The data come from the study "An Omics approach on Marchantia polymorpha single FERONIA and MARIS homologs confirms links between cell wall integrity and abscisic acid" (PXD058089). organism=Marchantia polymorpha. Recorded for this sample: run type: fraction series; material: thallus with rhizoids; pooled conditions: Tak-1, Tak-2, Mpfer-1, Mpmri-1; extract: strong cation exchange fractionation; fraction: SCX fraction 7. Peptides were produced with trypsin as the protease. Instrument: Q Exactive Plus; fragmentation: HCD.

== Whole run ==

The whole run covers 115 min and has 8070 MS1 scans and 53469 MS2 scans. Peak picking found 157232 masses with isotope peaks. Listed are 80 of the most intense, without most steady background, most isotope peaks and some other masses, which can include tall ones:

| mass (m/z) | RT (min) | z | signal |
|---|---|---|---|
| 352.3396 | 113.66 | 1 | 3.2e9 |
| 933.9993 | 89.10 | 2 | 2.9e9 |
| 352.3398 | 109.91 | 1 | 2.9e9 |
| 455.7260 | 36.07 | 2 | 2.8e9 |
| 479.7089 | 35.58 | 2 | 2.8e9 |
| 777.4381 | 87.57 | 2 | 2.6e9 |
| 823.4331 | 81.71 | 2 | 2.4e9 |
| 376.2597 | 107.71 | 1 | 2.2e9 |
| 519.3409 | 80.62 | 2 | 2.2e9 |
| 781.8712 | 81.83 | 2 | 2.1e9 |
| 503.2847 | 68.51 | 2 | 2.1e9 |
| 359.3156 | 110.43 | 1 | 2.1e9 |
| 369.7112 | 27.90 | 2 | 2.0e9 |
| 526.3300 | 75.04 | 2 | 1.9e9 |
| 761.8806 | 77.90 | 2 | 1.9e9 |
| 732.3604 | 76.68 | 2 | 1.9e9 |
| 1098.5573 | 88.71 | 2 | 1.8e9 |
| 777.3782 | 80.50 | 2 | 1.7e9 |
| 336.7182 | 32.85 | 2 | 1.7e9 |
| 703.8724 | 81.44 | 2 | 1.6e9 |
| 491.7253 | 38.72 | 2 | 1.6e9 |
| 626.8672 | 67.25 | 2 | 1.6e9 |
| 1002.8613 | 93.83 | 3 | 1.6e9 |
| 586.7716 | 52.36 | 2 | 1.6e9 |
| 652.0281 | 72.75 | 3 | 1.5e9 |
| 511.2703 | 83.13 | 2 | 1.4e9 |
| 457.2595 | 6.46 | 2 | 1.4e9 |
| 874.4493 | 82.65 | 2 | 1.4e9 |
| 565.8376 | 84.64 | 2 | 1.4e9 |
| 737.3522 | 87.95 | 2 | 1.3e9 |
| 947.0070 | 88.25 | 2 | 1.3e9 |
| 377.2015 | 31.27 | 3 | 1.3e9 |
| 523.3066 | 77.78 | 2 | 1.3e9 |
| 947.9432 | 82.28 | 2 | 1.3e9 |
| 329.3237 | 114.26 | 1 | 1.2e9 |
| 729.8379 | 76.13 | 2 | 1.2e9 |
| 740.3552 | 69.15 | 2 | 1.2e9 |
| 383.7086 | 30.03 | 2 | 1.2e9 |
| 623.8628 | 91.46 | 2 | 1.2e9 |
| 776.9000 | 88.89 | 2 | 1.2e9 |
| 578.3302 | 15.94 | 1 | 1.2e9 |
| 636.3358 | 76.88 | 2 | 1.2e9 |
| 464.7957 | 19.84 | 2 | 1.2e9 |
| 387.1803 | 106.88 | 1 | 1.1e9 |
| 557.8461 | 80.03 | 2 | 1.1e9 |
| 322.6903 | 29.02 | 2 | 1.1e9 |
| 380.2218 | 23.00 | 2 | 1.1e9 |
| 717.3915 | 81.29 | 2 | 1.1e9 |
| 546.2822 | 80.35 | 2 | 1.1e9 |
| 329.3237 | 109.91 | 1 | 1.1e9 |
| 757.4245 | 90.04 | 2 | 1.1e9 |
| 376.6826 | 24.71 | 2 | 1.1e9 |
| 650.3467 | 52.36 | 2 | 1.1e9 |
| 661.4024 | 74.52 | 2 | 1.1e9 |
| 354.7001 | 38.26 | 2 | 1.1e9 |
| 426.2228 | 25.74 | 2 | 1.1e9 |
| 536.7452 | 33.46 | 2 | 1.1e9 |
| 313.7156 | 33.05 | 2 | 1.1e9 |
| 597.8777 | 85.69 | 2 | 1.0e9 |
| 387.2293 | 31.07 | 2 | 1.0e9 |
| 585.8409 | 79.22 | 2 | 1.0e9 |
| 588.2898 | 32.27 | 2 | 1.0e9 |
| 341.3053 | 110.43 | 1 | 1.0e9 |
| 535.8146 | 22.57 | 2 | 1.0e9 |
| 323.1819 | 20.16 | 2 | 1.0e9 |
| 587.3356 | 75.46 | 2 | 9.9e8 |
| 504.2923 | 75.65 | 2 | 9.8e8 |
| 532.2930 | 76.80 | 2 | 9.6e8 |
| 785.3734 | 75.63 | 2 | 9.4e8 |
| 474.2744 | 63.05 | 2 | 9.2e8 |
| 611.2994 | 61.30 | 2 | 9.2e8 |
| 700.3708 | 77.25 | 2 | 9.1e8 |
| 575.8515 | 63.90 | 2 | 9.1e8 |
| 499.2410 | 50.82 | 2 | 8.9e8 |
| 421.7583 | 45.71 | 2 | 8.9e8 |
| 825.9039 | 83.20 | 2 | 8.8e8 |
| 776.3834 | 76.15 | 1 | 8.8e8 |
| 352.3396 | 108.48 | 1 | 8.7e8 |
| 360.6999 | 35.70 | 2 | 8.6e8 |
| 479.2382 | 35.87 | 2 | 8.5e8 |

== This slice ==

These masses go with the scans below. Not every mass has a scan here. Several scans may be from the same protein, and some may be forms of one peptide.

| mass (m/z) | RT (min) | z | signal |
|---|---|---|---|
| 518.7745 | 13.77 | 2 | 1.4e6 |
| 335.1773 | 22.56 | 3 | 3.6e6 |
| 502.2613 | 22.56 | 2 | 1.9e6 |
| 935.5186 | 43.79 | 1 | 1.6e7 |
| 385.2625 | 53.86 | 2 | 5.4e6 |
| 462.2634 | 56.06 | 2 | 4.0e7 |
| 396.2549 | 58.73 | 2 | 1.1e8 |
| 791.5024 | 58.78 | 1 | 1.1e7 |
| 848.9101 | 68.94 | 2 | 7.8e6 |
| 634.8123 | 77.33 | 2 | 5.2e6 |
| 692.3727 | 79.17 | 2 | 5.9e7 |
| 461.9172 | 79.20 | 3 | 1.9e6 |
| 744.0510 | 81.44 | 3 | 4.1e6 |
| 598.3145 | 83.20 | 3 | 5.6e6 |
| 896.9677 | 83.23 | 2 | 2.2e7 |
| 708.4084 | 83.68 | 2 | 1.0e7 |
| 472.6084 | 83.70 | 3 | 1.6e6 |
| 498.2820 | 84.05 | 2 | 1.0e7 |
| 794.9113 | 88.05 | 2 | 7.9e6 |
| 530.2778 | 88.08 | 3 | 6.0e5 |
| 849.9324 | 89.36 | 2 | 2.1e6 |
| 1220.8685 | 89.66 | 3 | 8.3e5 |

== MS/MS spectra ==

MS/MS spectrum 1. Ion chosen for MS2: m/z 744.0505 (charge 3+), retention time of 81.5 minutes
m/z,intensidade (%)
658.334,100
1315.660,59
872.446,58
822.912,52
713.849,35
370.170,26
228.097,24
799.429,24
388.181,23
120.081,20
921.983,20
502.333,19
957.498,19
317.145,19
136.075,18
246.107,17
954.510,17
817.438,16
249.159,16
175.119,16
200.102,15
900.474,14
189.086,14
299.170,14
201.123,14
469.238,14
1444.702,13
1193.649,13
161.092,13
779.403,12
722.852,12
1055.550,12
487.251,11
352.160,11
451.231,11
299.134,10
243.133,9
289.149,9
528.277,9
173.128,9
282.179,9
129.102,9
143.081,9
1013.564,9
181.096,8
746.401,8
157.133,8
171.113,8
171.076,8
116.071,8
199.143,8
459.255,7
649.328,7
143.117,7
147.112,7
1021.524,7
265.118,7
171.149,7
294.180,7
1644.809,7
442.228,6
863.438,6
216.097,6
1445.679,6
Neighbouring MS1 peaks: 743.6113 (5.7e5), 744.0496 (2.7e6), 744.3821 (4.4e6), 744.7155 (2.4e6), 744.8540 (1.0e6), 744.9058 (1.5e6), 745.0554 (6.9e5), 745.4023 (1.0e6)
Proposed peptide: STGAAVVSIEPYTHAEDILTR
Confidence in the match: 99%
Source protein: Carbohydrate kinase PfkB domain-containing protein (AXG93_2175s1810, A0A176W6B9)
Peak identities: 175.119 y1, 502.333 y4, 746.401 y6, 817.438 y7, 1055.550 y9, 528.277 y9²⁺, 1315.660 y11, 658.334 y11²⁺, 1444.702 y12, 722.852 y12²⁺, 779.403 y13²⁺, 1644.809 y14, 822.912 y14²⁺, 872.446 y15²⁺, 921.983 y16²⁺, 957.498 y17²⁺, 1021.524 y19²⁺, 189.086 b2, 246.107 b3, 317.145 b4, 388.181 b5, 487.251 b6, 799.429 y7-H2O, 649.328 y11-H2O²⁺, 713.849 y12-H2O²⁺, 863.438 y15-H2O²⁺, 171.076 b2-H2O, 228.097 b3-H2O, 299.134 b4-H2O, 370.170 b5-H2O, 469.238 b6-H2O, 161.092 a2, 289.149 a4, 459.255 a6, 143.081 int. AA, 143.117 int. AV-CO, 171.113 int. AV, 171.149 int. VV-CO, 173.128 int. SI-CO, 199.143 int. VV, 200.102 int. GAA, 201.123 int. SI, 243.133 int. IE, 265.118 int. YT, 299.170 int. GAAV, 136.075 Imm-Y

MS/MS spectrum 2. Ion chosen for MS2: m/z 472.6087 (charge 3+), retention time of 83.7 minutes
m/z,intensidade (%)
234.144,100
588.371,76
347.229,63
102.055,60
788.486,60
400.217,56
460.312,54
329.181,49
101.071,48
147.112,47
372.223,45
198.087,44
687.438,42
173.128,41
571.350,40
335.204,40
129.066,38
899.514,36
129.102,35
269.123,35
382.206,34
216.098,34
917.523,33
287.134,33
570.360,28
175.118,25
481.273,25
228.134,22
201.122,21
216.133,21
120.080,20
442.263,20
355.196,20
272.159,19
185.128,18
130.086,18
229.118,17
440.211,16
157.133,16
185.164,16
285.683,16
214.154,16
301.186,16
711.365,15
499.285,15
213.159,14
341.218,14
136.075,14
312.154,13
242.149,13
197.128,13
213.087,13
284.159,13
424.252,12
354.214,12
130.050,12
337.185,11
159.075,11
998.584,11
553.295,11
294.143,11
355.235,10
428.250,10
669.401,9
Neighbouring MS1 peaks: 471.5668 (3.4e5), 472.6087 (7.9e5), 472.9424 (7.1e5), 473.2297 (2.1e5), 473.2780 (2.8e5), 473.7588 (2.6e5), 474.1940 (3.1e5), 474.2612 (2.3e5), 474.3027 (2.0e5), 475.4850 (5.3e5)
Proposed peptide: AGSALVETVQILSK
Confidence in the match: 99%
Source protein: Threonylcarbamoyl-AMP synthase (Mp_6g07020, A0AAF6BPD3)
Peak identities: 147.112 y1, 234.144 y2, 347.229 y3, 460.312 y4, 588.371 y5, 687.438 y6, 788.486 y7, 917.523 y8, 129.066 b2, 216.098 b3, 287.134 b4, 400.217 b5, 499.285 b6, 129.102 y1-H2O, 130.086 y1-NH3, 216.133 y2-H2O, 570.360 y5-H2O, 285.683 y5-H2O²⁺, 899.514 y8-H2O, 998.584 y9-H2O, 198.087 b3-H2O, 269.123 b4-H2O, 382.206 b5-H2O, 481.273 b6-H2O, 711.365 b8-H2O, 101.071 a2, 372.223 a5, 157.133 int. AL-CO, 159.075 int. SA, 173.128 int. TV-CO, 185.128 int. AL, 185.164 int. LV-CO, 201.122 int. TV, 213.159 int. LV, 214.154 int. QI-CO, 228.134 int. VQ, 229.118 int. VE, 242.149 int. QI, 272.159 int. SAL, 329.181 int. TVQ, 341.218 int. VQI, 355.235 int. QIL, 442.263 int. TVQI, 102.055 Imm-E

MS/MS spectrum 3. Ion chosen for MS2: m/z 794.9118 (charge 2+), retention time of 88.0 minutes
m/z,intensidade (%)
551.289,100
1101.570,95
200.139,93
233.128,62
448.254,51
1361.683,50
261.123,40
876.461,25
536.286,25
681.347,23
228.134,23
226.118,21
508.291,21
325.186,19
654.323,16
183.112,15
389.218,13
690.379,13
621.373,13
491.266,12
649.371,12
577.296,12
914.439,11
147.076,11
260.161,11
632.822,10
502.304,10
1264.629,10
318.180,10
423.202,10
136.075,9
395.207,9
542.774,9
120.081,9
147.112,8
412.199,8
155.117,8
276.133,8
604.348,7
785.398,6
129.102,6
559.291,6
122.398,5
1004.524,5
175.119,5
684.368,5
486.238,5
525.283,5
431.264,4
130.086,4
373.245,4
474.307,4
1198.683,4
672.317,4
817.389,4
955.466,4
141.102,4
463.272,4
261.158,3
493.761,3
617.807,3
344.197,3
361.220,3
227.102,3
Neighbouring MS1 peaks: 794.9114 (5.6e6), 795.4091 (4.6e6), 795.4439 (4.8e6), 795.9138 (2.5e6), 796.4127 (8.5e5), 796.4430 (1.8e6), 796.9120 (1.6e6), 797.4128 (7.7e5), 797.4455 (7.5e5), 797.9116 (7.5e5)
Proposed peptide: NLPYPQWLEPGFK
Confidence in the match: 99%
Source protein: Cysteine synthase 1 (AXG93_531s1150, A0A176VQG0)
Peak identities: 147.112 y1, 448.254 y4, 577.296 y5, 690.379 y6, 876.461 y7, 1004.524 y8, 1101.570 y9, 551.289 y9²⁺, 1264.629 y10, 632.822 y10²⁺, 1361.683 y11, 681.347 y11²⁺, 228.134 b2, 325.186 b3, 129.102 y1-H2O, 130.086 y1-NH3, 559.291 y5-H2O, 493.761 y8-H2O²⁺, 542.774 y9-NH3²⁺, 200.139 a2, 226.118 int. PQ, 227.102 int. EP, 233.128 int. PY-CO, 261.123 int. PY, 412.199 int. PQW, 525.283 int. PQWL, 654.323 int. PQWLE, 672.317 int. PYPQW, 785.398 int. PYPQWL, 120.081 Imm-F, 136.075 Imm-Y

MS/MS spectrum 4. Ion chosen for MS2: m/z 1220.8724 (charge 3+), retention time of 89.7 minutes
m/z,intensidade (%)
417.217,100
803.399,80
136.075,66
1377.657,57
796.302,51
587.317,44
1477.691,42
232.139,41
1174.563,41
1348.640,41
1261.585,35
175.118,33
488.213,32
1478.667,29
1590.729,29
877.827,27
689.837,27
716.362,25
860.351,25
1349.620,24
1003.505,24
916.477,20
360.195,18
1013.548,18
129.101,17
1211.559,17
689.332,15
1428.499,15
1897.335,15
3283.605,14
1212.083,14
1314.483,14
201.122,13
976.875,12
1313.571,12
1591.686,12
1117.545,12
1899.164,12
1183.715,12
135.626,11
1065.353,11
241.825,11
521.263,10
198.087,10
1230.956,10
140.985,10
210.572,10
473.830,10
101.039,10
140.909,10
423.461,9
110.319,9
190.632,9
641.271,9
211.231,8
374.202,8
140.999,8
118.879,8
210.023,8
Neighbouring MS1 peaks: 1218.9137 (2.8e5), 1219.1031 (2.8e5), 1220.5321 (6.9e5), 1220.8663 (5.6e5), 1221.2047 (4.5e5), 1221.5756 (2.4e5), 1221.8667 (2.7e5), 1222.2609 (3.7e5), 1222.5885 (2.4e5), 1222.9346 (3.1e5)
Proposed peptide: IGMADPM(+15.99)GAC(+57.02)MYNYYASGVLESSGNSISEGIGQGR at M+2
Confidence in the match: 80%
Lower-ranked matches: IGMADPMGAC(+57.02)M(+15.99)YNYYASGVLESSGNSISEGIGQGR at M+2 (prob. 5%)
Source protein: Cysteine synthase 1 (AXG93_531s1150, A0A176VQG0)
Peak identities (first sequence): 175.118 y1, 232.139 y2, 360.195 y3, 417.217 y4, 587.317 y6, 716.362 y7, 803.399 y8, 916.477 y9, 1003.505 y10, 1117.545 y11, 1174.563 y12, 1261.585 y13, 1348.640 y14, 1477.691 y15, 1590.729 y16, 488.213 b5, 860.351 b9, 1314.483 b12, 201.122 int. SI, 136.075 Imm-Y

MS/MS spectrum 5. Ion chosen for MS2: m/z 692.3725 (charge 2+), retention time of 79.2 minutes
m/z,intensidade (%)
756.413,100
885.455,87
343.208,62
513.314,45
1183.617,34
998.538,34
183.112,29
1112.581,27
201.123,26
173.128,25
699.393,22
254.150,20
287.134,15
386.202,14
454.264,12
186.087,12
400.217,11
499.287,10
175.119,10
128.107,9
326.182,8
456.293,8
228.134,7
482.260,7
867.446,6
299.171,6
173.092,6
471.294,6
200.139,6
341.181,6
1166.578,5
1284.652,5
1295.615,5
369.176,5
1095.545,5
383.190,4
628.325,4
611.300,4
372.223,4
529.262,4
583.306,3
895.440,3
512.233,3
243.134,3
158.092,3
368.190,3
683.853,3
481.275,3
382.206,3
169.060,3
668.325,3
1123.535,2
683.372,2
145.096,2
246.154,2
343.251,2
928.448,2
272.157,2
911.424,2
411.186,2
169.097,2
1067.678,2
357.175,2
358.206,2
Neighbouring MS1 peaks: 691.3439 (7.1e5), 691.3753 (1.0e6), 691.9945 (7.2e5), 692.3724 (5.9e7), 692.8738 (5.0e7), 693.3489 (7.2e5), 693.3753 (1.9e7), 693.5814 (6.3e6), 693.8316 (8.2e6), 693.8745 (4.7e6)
Proposed peptide: VTANLEGWGLPAR
Confidence in the match: 99%
Source protein: Cysteine synthase 1 (AXG93_531s1150, A0A176VQG0)
Peak identities: 175.119 y1, 246.154 y2, 343.208 y3, 456.293 y4, 513.314 y5, 699.393 y6, 756.413 y7, 885.455 y8, 998.538 y9, 1112.581 y10, 1183.617 y11, 201.123 b2, 272.157 b3, 386.202 b4, 499.287 b5, 628.325 b6, 928.448 b9, 158.092 y1-NH3, 326.182 y3-NH3, 867.446 y8-H2O, 1095.545 y10-NH3, 583.306 y11-H2O²⁺, 183.112 b2-H2O, 254.150 b3-H2O, 368.190 b4-H2O, 369.176 b4-NH3, 481.275 b5-H2O, 482.260 b5-NH3, 611.300 b6-NH3, 668.325 b7-NH3, 911.424 b9-NH3, 173.128 a2, 358.206 a4, 471.294 a5, 683.372 parent-H2O²⁺, 683.853 parent-NH3²⁺, 145.096 int. TA-CO, 169.097 int. PA, 173.092 int. TA, 186.087 int. AN, 200.139 int. NL-CO, 228.134 int. NL, 243.134 int. LE, 287.134 int. TAN, 299.171 int. ANL, 357.175 int. NLE, 400.217 int. TANL

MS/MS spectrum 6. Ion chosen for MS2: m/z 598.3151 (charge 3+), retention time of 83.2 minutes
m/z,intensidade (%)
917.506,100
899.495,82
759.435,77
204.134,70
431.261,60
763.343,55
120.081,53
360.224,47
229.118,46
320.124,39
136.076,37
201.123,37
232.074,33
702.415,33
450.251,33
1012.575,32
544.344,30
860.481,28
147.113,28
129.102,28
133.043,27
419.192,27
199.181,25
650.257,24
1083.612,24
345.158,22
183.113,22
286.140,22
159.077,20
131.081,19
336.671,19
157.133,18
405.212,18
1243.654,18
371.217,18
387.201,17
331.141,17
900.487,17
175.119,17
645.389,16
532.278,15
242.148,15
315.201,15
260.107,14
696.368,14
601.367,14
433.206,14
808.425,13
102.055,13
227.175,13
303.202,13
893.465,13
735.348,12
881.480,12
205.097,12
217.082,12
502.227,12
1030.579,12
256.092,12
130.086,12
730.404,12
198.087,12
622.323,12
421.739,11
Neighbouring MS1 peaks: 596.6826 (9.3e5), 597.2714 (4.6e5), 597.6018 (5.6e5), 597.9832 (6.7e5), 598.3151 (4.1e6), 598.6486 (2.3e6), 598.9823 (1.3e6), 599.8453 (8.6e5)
Proposed peptide: IDGFVC(+57.02)AIGTGGTLAGVGK
Confidence in the match: 99%
Source protein: Cysteine synthase 1 (AXG93_531s1150, A0A176VQG0)
Peak identities: 147.113 y1, 204.134 y2, 303.202 y3, 360.224 y4, 431.261 y5, 544.344 y6, 645.389 y7, 702.415 y8, 759.435 y9, 860.481 y10, 917.506 y11, 1030.579 y12, 229.118 b2, 286.140 b3, 433.206 b4, 532.278 b5, 763.343 b7, 129.102 y1-H2O, 130.086 y1-NH3, 371.217 y9-H2O²⁺, 421.739 y10-H2O²⁺, 899.495 y11-H2O, 450.251 y11-H2O²⁺, 1012.575 y12-H2O, 1083.612 y13-H2O, 1243.654 y14-H2O, 622.323 y14-H2O²⁺, 201.123 a2, 405.212 a4, 735.348 a7, 131.081 int. GT-CO, 159.077 int. GT, 205.097 int. GF, 232.074 int. C(+57.02)A, 242.148 int. AIG, 260.107 int. VC(+57.02), 320.124 int. DGF, 331.141 int. VC(+57.02)A, 345.158 int. C(+57.02)AI, 419.192 int. DGFV, 120.081 Imm-F, 133.043 Imm-C(cam)

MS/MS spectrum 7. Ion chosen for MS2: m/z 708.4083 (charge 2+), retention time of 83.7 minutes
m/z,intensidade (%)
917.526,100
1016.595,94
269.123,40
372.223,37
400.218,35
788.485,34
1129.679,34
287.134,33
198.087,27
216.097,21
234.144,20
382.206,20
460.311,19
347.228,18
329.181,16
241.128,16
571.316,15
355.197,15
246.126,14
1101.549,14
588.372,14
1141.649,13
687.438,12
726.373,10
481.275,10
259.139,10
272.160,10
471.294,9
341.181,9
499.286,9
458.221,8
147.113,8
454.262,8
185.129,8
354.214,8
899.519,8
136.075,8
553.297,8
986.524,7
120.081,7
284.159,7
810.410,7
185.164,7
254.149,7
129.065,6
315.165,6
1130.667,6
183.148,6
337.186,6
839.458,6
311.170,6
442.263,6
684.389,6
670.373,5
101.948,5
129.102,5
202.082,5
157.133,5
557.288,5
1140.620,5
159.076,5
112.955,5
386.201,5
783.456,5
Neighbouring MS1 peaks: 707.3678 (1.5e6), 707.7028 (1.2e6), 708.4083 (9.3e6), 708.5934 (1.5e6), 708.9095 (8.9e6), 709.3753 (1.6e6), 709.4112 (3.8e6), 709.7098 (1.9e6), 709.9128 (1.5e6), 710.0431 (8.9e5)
The same neutral mass as scan 2, in a different charge state and at about the same time. Shared peaks include scan 2's y1, y2, y3, y4, y5, y6, y7 and y8.
Proposed peptide: AGSALVETVQILSK
Confidence in the match: 99%
Source protein: Threonylcarbamoyl-AMP synthase (Mp_6g07020, A0AAF6BPD3)
Peak identities: 147.113 y1, 234.144 y2, 347.228 y3, 460.311 y4, 588.372 y5, 687.438 y6, 788.485 y7, 917.526 y8, 1016.595 y9, 1129.679 y10, 129.065 b2, 216.097 b3, 287.134 b4, 400.218 b5, 499.286 b6, 129.102 y1-H2O, 899.519 y8-H2O, 198.087 b3-H2O, 269.123 b4-H2O, 382.206 b5-H2O, 481.275 b6-H2O, 259.139 a4, 372.223 a5, 471.294 a6, 157.133 int. AL-CO, 159.076 int. SA, 185.129 int. AL, 254.149 int. SAL-H2O, 272.160 int. SAL, 311.170 int. TVQ-H2O, 329.181 int. TVQ, 442.263 int. TVQI, 458.221 int. ETVQ

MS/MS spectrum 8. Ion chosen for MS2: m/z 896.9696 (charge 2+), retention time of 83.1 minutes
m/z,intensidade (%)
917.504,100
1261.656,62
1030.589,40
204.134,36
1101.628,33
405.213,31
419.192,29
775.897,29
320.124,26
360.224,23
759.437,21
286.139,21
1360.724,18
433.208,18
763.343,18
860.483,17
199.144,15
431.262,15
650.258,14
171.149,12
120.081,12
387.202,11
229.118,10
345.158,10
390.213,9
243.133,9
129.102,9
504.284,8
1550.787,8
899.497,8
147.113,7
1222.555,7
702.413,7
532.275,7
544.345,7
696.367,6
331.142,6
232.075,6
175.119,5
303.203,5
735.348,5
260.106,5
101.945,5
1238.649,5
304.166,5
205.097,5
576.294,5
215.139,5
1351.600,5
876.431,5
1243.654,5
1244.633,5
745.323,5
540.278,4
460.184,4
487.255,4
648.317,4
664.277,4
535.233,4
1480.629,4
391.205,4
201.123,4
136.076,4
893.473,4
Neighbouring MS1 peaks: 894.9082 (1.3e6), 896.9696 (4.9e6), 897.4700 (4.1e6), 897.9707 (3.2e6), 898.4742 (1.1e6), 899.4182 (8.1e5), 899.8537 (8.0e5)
Same neutral mass as scan 6, at another charge and at about the same time. Shared peaks include scan 6's y4, y5, y6, y8, y9, y10, y11 and y12.
Proposed peptide: IDGFVC(+57.02)AIGTGGTLAGVGK
Confidence in the match: 99%
Source protein: Cysteine synthase 1 (AXG93_531s1150, A0A176VQG0)
Peak identities: 147.113 y1, 204.134 y2, 303.203 y3, 360.224 y4, 431.262 y5, 544.345 y6, 702.413 y8, 759.437 y9, 860.483 y10, 917.504 y11, 1030.589 y12, 1101.628 y13, 1261.656 y14, 1360.724 y15, 229.118 b2, 286.139 b3, 433.208 b4, 532.275 b5, 763.343 b7, 876.431 b8, 129.102 y1-H2O, 899.497 y11-H2O, 1243.654 y14-H2O, 1244.633 y14-NH3, 201.123 a2, 405.213 a4, 504.284 a5, 735.348 a7, 205.097 int. GF, 215.139 int. TL, 232.075 int. C(+57.02)A, 260.106 int. VC(+57.02), 304.166 int. GFV, 320.124 int. DGF, 331.142 int. VC(+57.02)A, 345.158 int. C(+57.02)AI, 419.192 int. DGFV, 120.081 Imm-F

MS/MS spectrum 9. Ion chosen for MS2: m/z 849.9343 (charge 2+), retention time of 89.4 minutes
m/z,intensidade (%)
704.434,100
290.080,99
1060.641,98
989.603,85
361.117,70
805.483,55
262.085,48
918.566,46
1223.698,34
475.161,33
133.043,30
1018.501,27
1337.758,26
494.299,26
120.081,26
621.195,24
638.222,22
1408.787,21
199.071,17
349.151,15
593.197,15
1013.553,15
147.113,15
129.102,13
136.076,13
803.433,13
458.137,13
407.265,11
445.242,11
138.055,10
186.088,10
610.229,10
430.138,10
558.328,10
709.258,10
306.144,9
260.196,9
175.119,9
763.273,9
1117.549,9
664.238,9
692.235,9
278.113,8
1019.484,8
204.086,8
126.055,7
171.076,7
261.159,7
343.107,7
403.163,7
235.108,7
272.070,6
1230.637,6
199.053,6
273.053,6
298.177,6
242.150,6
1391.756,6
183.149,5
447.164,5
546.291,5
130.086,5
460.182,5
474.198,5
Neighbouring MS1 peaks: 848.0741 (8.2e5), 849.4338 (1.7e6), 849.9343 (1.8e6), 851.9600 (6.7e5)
Proposed peptide: C(+57.02)EANYAALTPISFLK at M+1
Confidence in the match: 99%
Source protein: AMP-dependent synthetase/ligase domain-containing protein (AXG93_1040s1010, A0A176VFR8)
Peak identities: 147.113 y1, 260.196 y2, 407.265 y3, 494.299 y4, 704.434 y6, 805.483 y7, 918.566 y8, 989.603 y9, 1060.641 y10, 1223.698 y11, 1337.758 y12, 1408.787 y13, 290.080 b2, 361.117 b3, 475.161 b4, 638.222 b5, 709.258 b6, 129.102 y1-H2O, 130.086 y1-NH3, 1391.756 y13-NH3, 272.070 b2-H2O, 343.107 b3-H2O, 458.137 b4-NH3, 621.195 b5-NH3, 692.235 b6-NH3, 763.273 b7-NH3, 133.043 a1, 262.085 a2, 447.164 a4, 610.229 a5, 186.088 int. AN, 235.108 int. YA, 261.159 int. FL, 278.113 int. NY, 298.177 int. PIS, 306.144 int. YAA, 349.151 int. ANY, 445.242 int. PISF, 558.328 int. PISFL, 120.081 Imm-F, 136.076 Imm-Y

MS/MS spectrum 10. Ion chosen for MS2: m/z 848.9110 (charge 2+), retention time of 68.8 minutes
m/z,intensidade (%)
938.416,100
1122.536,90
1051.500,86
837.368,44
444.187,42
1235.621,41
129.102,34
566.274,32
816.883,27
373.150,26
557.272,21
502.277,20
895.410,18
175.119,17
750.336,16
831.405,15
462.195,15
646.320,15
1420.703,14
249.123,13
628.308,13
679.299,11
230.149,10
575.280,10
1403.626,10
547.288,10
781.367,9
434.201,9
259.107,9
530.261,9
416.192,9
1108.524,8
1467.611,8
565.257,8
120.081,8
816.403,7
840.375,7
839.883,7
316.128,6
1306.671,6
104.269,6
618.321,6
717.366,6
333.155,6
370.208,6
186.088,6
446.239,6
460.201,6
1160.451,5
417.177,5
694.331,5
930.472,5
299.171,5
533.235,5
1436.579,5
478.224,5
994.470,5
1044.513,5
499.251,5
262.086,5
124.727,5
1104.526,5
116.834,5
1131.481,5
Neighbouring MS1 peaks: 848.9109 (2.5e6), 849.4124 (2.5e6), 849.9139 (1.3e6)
Proposed peptide: EFGGALALTSANSSSER
Confidence in the match: 99%
Source protein: Threonylcarbamoyl-AMP synthase (Mp_6g07020, A0AAF6BPD3)
Peak identities: 175.119 y1, 478.224 y4, 565.257 y5, 679.299 y6, 750.336 y7, 837.368 y8, 938.416 y9, 1051.500 y10, 1122.536 y11, 1235.621 y12, 1420.703 y15, 462.195 b5, 575.280 b6, 646.320 b7, 1104.526 y11-H2O, 259.107 b2-H2O, 316.128 b3-H2O, 373.150 b4-H2O, 444.187 b5-H2O, 557.272 b6-H2O, 628.308 b7-H2O, 249.123 a2, 434.201 a5, 547.288 a6, 618.321 a7, 186.088 int. AN, 299.171 int. GGAL, 333.155 int. FGGA, 120.081 Imm-F

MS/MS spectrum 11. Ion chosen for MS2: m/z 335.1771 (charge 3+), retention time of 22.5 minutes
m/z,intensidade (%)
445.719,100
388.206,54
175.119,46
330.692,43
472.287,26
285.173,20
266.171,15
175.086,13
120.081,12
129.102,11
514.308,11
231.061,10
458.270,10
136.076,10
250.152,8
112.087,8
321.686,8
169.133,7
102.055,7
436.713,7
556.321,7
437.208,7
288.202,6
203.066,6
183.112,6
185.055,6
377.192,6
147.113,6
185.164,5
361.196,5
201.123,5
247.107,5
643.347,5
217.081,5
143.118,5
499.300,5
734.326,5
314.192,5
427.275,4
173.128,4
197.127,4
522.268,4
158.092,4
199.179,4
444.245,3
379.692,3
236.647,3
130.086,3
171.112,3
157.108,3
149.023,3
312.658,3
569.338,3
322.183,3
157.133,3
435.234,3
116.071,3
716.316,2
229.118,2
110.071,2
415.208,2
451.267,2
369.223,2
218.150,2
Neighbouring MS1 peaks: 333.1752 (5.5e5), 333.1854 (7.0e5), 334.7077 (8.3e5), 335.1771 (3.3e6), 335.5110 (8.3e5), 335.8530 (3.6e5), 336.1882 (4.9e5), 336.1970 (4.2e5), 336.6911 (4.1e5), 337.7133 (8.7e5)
Proposed peptide: LDDESLRR
Confidence in the match: 95%
Source protein: Dolichyl-diphosphooligosaccharide--protein glycosyltransferase subunit 3B (AXG93_2899s1090, A0A176VAZ9)
Peak identities: 175.119 y1, 266.171 y4²⁺, 330.692 y5²⁺, 388.206 y6²⁺, 445.719 y7²⁺, 229.118 b2, 415.208 b7²⁺, 157.108 y1-H2O, 158.092 y1-NH3, 314.192 y2-NH3, 427.275 y3-NH3, 514.308 y4-NH3, 643.347 y5-NH3, 321.686 y5-H2O²⁺, 322.183 y5-NH3²⁺, 379.692 y6-NH3²⁺, 436.713 y7-H2O²⁺, 437.208 y7-NH3²⁺, 201.123 a2, 203.066 int. DD-CO, 217.081 int. ES, 231.061 int. DD, 102.055 Imm-E, 112.087 Imm-R-NH3

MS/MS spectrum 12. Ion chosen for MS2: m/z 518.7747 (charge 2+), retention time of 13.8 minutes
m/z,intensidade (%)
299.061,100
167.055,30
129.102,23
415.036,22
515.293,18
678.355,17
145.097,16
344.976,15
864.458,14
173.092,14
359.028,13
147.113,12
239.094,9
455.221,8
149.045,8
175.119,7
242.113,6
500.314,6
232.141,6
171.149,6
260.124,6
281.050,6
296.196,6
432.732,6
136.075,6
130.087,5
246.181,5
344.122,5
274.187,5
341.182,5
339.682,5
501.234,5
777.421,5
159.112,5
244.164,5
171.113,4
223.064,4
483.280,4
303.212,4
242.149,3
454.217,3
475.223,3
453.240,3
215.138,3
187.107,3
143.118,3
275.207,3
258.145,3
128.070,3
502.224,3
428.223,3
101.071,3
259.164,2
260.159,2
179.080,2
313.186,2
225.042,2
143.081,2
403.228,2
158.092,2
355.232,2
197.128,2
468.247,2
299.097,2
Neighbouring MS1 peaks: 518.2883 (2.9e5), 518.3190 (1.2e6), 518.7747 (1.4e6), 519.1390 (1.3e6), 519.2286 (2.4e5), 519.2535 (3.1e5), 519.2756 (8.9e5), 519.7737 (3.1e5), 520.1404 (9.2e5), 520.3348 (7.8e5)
Proposed peptide: TASVYPDRK
Confidence in the match: 99%
Source protein: AMP-dependent synthetase/ligase domain-containing protein (AXG93_1040s1010, A0A176VFR8)
Peak identities: 147.113 y1, 303.212 y2, 515.293 y4, 678.355 y5, 339.682 y5²⁺, 777.421 y6, 864.458 y7, 432.732 y7²⁺, 468.247 y8²⁺, 173.092 b2, 260.124 b3, 129.102 y1-H2O, 130.087 y1-NH3, 242.113 b3-H2O, 341.182 b4-H2O, 145.097 a2, 258.145 int. ASV, 136.075 Imm-Y

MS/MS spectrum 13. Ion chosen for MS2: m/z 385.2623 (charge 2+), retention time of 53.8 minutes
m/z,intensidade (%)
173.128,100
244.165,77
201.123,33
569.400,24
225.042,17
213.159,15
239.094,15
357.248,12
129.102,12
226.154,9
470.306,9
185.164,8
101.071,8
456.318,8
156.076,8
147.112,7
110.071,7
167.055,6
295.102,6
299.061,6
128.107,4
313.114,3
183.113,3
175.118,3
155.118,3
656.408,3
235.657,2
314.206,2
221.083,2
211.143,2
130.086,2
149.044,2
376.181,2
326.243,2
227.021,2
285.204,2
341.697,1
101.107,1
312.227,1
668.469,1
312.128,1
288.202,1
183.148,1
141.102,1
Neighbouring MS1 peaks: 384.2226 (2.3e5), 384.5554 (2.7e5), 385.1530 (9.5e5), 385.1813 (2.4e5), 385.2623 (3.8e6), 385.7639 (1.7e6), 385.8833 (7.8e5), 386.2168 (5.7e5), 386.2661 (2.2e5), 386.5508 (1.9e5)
Proposed peptide: TVIVIPK
Confidence in the match: 99%
Source protein: Cysteine synthase 1 (AXG93_531s1150, A0A176VQG0)
Peak identities: 147.112 y1, 244.165 y2, 357.248 y3, 456.318 y4, 569.400 y5, 285.204 y5²⁺, 668.469 y6, 201.123 b2, 314.206 b3, 129.102 y1-H2O, 130.086 y1-NH3, 226.154 y2-H2O, 183.113 b2-H2O, 173.128 a2, 183.148 int. IP-CO, 185.164 int. VI-CO, 211.143 int. IP, 213.159 int. VI, 312.227 int. VIV, 326.243 int. IVI, 101.107 Imm-K

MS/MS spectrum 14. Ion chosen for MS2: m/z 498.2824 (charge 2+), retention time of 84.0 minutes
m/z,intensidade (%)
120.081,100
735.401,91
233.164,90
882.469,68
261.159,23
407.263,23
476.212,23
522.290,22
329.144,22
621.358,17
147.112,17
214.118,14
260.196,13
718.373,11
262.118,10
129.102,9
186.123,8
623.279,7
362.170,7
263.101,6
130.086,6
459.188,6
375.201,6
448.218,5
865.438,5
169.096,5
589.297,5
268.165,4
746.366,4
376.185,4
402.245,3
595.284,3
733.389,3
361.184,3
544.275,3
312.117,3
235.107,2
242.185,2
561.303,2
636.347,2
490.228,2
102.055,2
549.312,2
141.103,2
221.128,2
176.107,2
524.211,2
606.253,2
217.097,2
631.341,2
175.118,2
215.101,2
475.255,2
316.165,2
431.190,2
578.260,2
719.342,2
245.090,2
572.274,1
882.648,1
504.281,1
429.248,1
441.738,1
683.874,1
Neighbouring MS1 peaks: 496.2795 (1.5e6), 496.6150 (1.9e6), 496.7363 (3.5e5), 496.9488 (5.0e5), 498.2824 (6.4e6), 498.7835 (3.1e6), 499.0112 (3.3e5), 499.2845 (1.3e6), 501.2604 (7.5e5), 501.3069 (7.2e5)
Proposed peptide: IFNVDFLK
Confidence in the match: 99%
Source protein: Cysteine synthase 1 (AXG93_531s1150, A0A176VQG0)
Peak identities: 147.112 y1, 260.196 y2, 407.263 y3, 522.290 y4, 621.358 y5, 735.401 y6, 882.469 y7, 441.738 y7²⁺, 261.159 b2, 375.201 b3, 589.297 b5, 129.102 y1-H2O, 130.086 y1-NH3, 242.185 y2-H2O, 504.281 y4-H2O, 718.373 y6-NH3, 865.438 y7-NH3, 572.274 b5-NH3, 719.342 b6-NH3, 233.164 a2, 561.303 a5, 186.123 int. NV-CO, 214.118 int. NV, 215.101 int. VD, 235.107 int. DF-CO, 262.118 int. FN, 263.101 int. DF, 329.144 int. NVD, 361.184 int. FNV, 362.170 int. VDF, 376.185 int. DFL, 475.255 int. VDFL, 476.212 int. FNVD, 120.081 Imm-F

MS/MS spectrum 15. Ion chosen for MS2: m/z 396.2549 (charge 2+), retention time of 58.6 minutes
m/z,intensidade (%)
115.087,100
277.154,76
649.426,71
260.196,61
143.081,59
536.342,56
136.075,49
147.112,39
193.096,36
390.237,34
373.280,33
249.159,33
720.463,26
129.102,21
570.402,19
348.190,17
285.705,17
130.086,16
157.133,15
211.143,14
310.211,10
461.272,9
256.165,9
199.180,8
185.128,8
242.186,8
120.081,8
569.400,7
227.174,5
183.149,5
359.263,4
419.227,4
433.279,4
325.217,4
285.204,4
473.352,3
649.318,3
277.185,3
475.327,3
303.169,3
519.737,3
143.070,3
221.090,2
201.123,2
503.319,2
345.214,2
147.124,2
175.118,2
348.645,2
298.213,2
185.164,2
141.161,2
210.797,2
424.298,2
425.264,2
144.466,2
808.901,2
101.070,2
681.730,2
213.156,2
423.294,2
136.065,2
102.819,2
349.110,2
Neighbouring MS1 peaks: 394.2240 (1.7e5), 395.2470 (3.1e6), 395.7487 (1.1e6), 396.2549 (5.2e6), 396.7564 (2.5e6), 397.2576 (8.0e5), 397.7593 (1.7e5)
Proposed peptide: AALYIIK
Confidence in the match: 99%
Source protein: Cysteine synthase 1 (AXG93_531s1150, A0A176VQG0)
Peak identities: 147.112 y1, 260.196 y2, 373.280 y3, 536.342 y4, 649.426 y5, 325.217 y5²⁺, 720.463 y6, 143.081 b2, 256.165 b3, 419.227 b4, 129.102 y1-H2O, 130.086 y1-NH3, 242.186 y2-H2O, 115.087 a2, 157.133 int. AL-CO, 185.128 int. AL, 199.180 int. II-CO, 227.174 int. II, 249.159 int. LY-CO, 277.154 int. LY, 348.190 int. ALY, 390.237 int. LYI, 461.272 int. ALYI, 503.319 int. LYII, 136.075 Imm-Y

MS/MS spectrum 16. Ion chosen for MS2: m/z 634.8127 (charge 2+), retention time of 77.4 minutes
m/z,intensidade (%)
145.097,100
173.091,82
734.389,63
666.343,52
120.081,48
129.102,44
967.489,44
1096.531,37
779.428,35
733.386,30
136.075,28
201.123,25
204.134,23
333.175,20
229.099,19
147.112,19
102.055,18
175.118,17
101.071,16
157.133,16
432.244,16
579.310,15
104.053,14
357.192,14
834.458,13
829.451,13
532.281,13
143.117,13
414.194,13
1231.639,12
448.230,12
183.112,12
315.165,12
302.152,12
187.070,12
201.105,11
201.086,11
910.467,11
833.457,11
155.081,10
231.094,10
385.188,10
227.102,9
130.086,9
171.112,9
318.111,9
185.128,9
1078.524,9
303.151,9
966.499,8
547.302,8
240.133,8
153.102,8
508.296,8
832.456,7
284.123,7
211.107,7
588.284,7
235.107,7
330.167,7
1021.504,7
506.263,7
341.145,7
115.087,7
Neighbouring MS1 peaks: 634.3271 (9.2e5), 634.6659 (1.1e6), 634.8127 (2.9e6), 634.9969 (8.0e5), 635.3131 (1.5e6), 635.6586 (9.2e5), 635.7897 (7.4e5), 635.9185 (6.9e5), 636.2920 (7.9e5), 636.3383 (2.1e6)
Proposed peptide: TAEGMISFVEGK
Confidence in the match: 99%
Source protein: Dolichyl-diphosphooligosaccharide--protein glycosyltransferase subunit 3B (AXG93_2899s1090, A0A176VAZ9)
Peak identities: 147.112 y1, 204.134 y2, 333.175 y3, 432.244 y4, 579.310 y5, 666.343 y6, 779.428 y7, 910.467 y8, 967.489 y9, 1096.531 y10, 173.091 b2, 129.102 y1-H2O, 130.086 y1-NH3, 315.165 y3-H2O, 1078.524 y10-H2O, 155.081 b2-H2O, 284.123 b3-H2O, 341.145 b4-H2O, 145.097 a2, 183.112 int. IS-H2O, 187.070 int. EG, 201.086 int. AE, 201.123 int. IS, 235.107 int. SF, 302.152 int. GMI, 318.111 int. EGM, 102.055 Imm-E, 104.053 Imm-M, 120.081 Imm-F
Probably mixed in: EVGAGEKPLPETFVAMAR, 3+, precursor 634.66. Ions: 175.118 y1, 414.194 b5, 448.230 y4, 547.302 y5, 1021.504 y9, 1231.639 y11

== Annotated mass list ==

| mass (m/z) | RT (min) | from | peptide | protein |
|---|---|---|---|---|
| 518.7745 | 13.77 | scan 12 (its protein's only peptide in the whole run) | TASVYPDRK | AMP-dependent synthetase/ligase domain-containing protein (A0A176VFR8) (rests on one peptide) |
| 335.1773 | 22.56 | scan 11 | LDDESLRR | Dolichyl-diphosphooligosaccharide--protein glycosyltransferase subunit 3B (A0A176VAZ9) |
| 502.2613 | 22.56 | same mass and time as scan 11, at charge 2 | LDDESLRR | Dolichyl-diphosphooligosaccharide--protein glycosyltransferase subunit 3B (A0A176VAZ9) |
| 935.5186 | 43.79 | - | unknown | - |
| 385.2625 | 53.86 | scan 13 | TVIVIPK | Cysteine synthase 1 (A0A176VQG0) |
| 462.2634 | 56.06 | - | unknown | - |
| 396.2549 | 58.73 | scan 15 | AALYIIK | Cysteine synthase 1 (A0A176VQG0) |
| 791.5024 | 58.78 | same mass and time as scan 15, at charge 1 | AALYIIK | Cysteine synthase 1 (A0A176VQG0) |
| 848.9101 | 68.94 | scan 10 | EFGGALALTSANSSSER | Threonylcarbamoyl-AMP synthase (A0AAF6BPD3) |
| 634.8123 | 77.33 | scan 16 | TAEGMISFVEGK | Dolichyl-diphosphooligosaccharide--protein glycosyltransferase subunit 3B (A0A176VAZ9) |
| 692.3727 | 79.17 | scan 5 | VTANLEGWGLPAR | Cysteine synthase 1 (A0A176VQG0) |
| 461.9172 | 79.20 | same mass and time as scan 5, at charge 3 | VTANLEGWGLPAR | Cysteine synthase 1 (A0A176VQG0) |
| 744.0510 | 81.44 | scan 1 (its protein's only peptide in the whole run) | STGAAVVSIEPYTHAEDILTR | Carbohydrate kinase PfkB domain-containing protein (A0A176W6B9) (rests on one peptide) |
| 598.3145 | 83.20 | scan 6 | IDGFVC(+57.02)AIGTGGTLAGVGK | Cysteine synthase 1 (A0A176VQG0) |
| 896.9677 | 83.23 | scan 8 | IDGFVC(+57.02)AIGTGGTLAGVGK | Cysteine synthase 1 (A0A176VQG0) |
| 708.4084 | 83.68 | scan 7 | AGSALVETVQILSK | Threonylcarbamoyl-AMP synthase (A0AAF6BPD3) |
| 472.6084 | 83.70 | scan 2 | AGSALVETVQILSK | Threonylcarbamoyl-AMP synthase (A0AAF6BPD3) |
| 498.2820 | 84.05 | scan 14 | IFNVDFLK | Cysteine synthase 1 (A0A176VQG0) |
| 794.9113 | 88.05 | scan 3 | NLPYPQWLEPGFK | Cysteine synthase 1 (A0A176VQG0) |
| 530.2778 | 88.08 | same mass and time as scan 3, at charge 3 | NLPYPQWLEPGFK | Cysteine synthase 1 (A0A176VQG0) |
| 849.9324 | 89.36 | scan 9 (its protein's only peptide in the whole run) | C(+57.02)EANYAALTPISFLK at M+1 | AMP-dependent synthetase/ligase domain-containing protein (A0A176VFR8) (rests on one peptide) |
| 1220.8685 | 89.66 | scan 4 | IGMADPM(+15.99)GAC(+57.02)MYNYYASGVLESSGNSISEGIGQGR at M+2 (site uncertain) | Cysteine synthase 1 (A0A176VQG0) |

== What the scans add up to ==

- Scans 2, 7 and 10: 2 peptides of Threonylcarbamoyl-AMP synthase (Mp_6g07020, A0AAF6BPD3). These scans cover residues 194-210 and 257-270 of its 284 residues.
- Scans 3, 4, 5, 6, 8, 13, 14 and 15: 7 peptides of Cysteine synthase 1 (AXG93_531s1150, A0A176VQG0). These scans cover residues 145-151, 188-194, 275-293, 304-351, 421-428 and 431-443 of its 458 residues.
- Scans 9 and 12: 2 peptides of AMP-dependent synthetase/ligase domain-containing protein (AXG93_1040s1010, A0A176VFR8). These scans cover residues 10-24 and 26-34 of its 551 residues.
- Scans 11 and 16: 2 peptides of Dolichyl-diphosphooligosaccharide--protein glycosyltransferase subunit 3B (AXG93_2899s1090, A0A176VAZ9). These scans cover residues 48-55 and 159-170 of its 436 residues.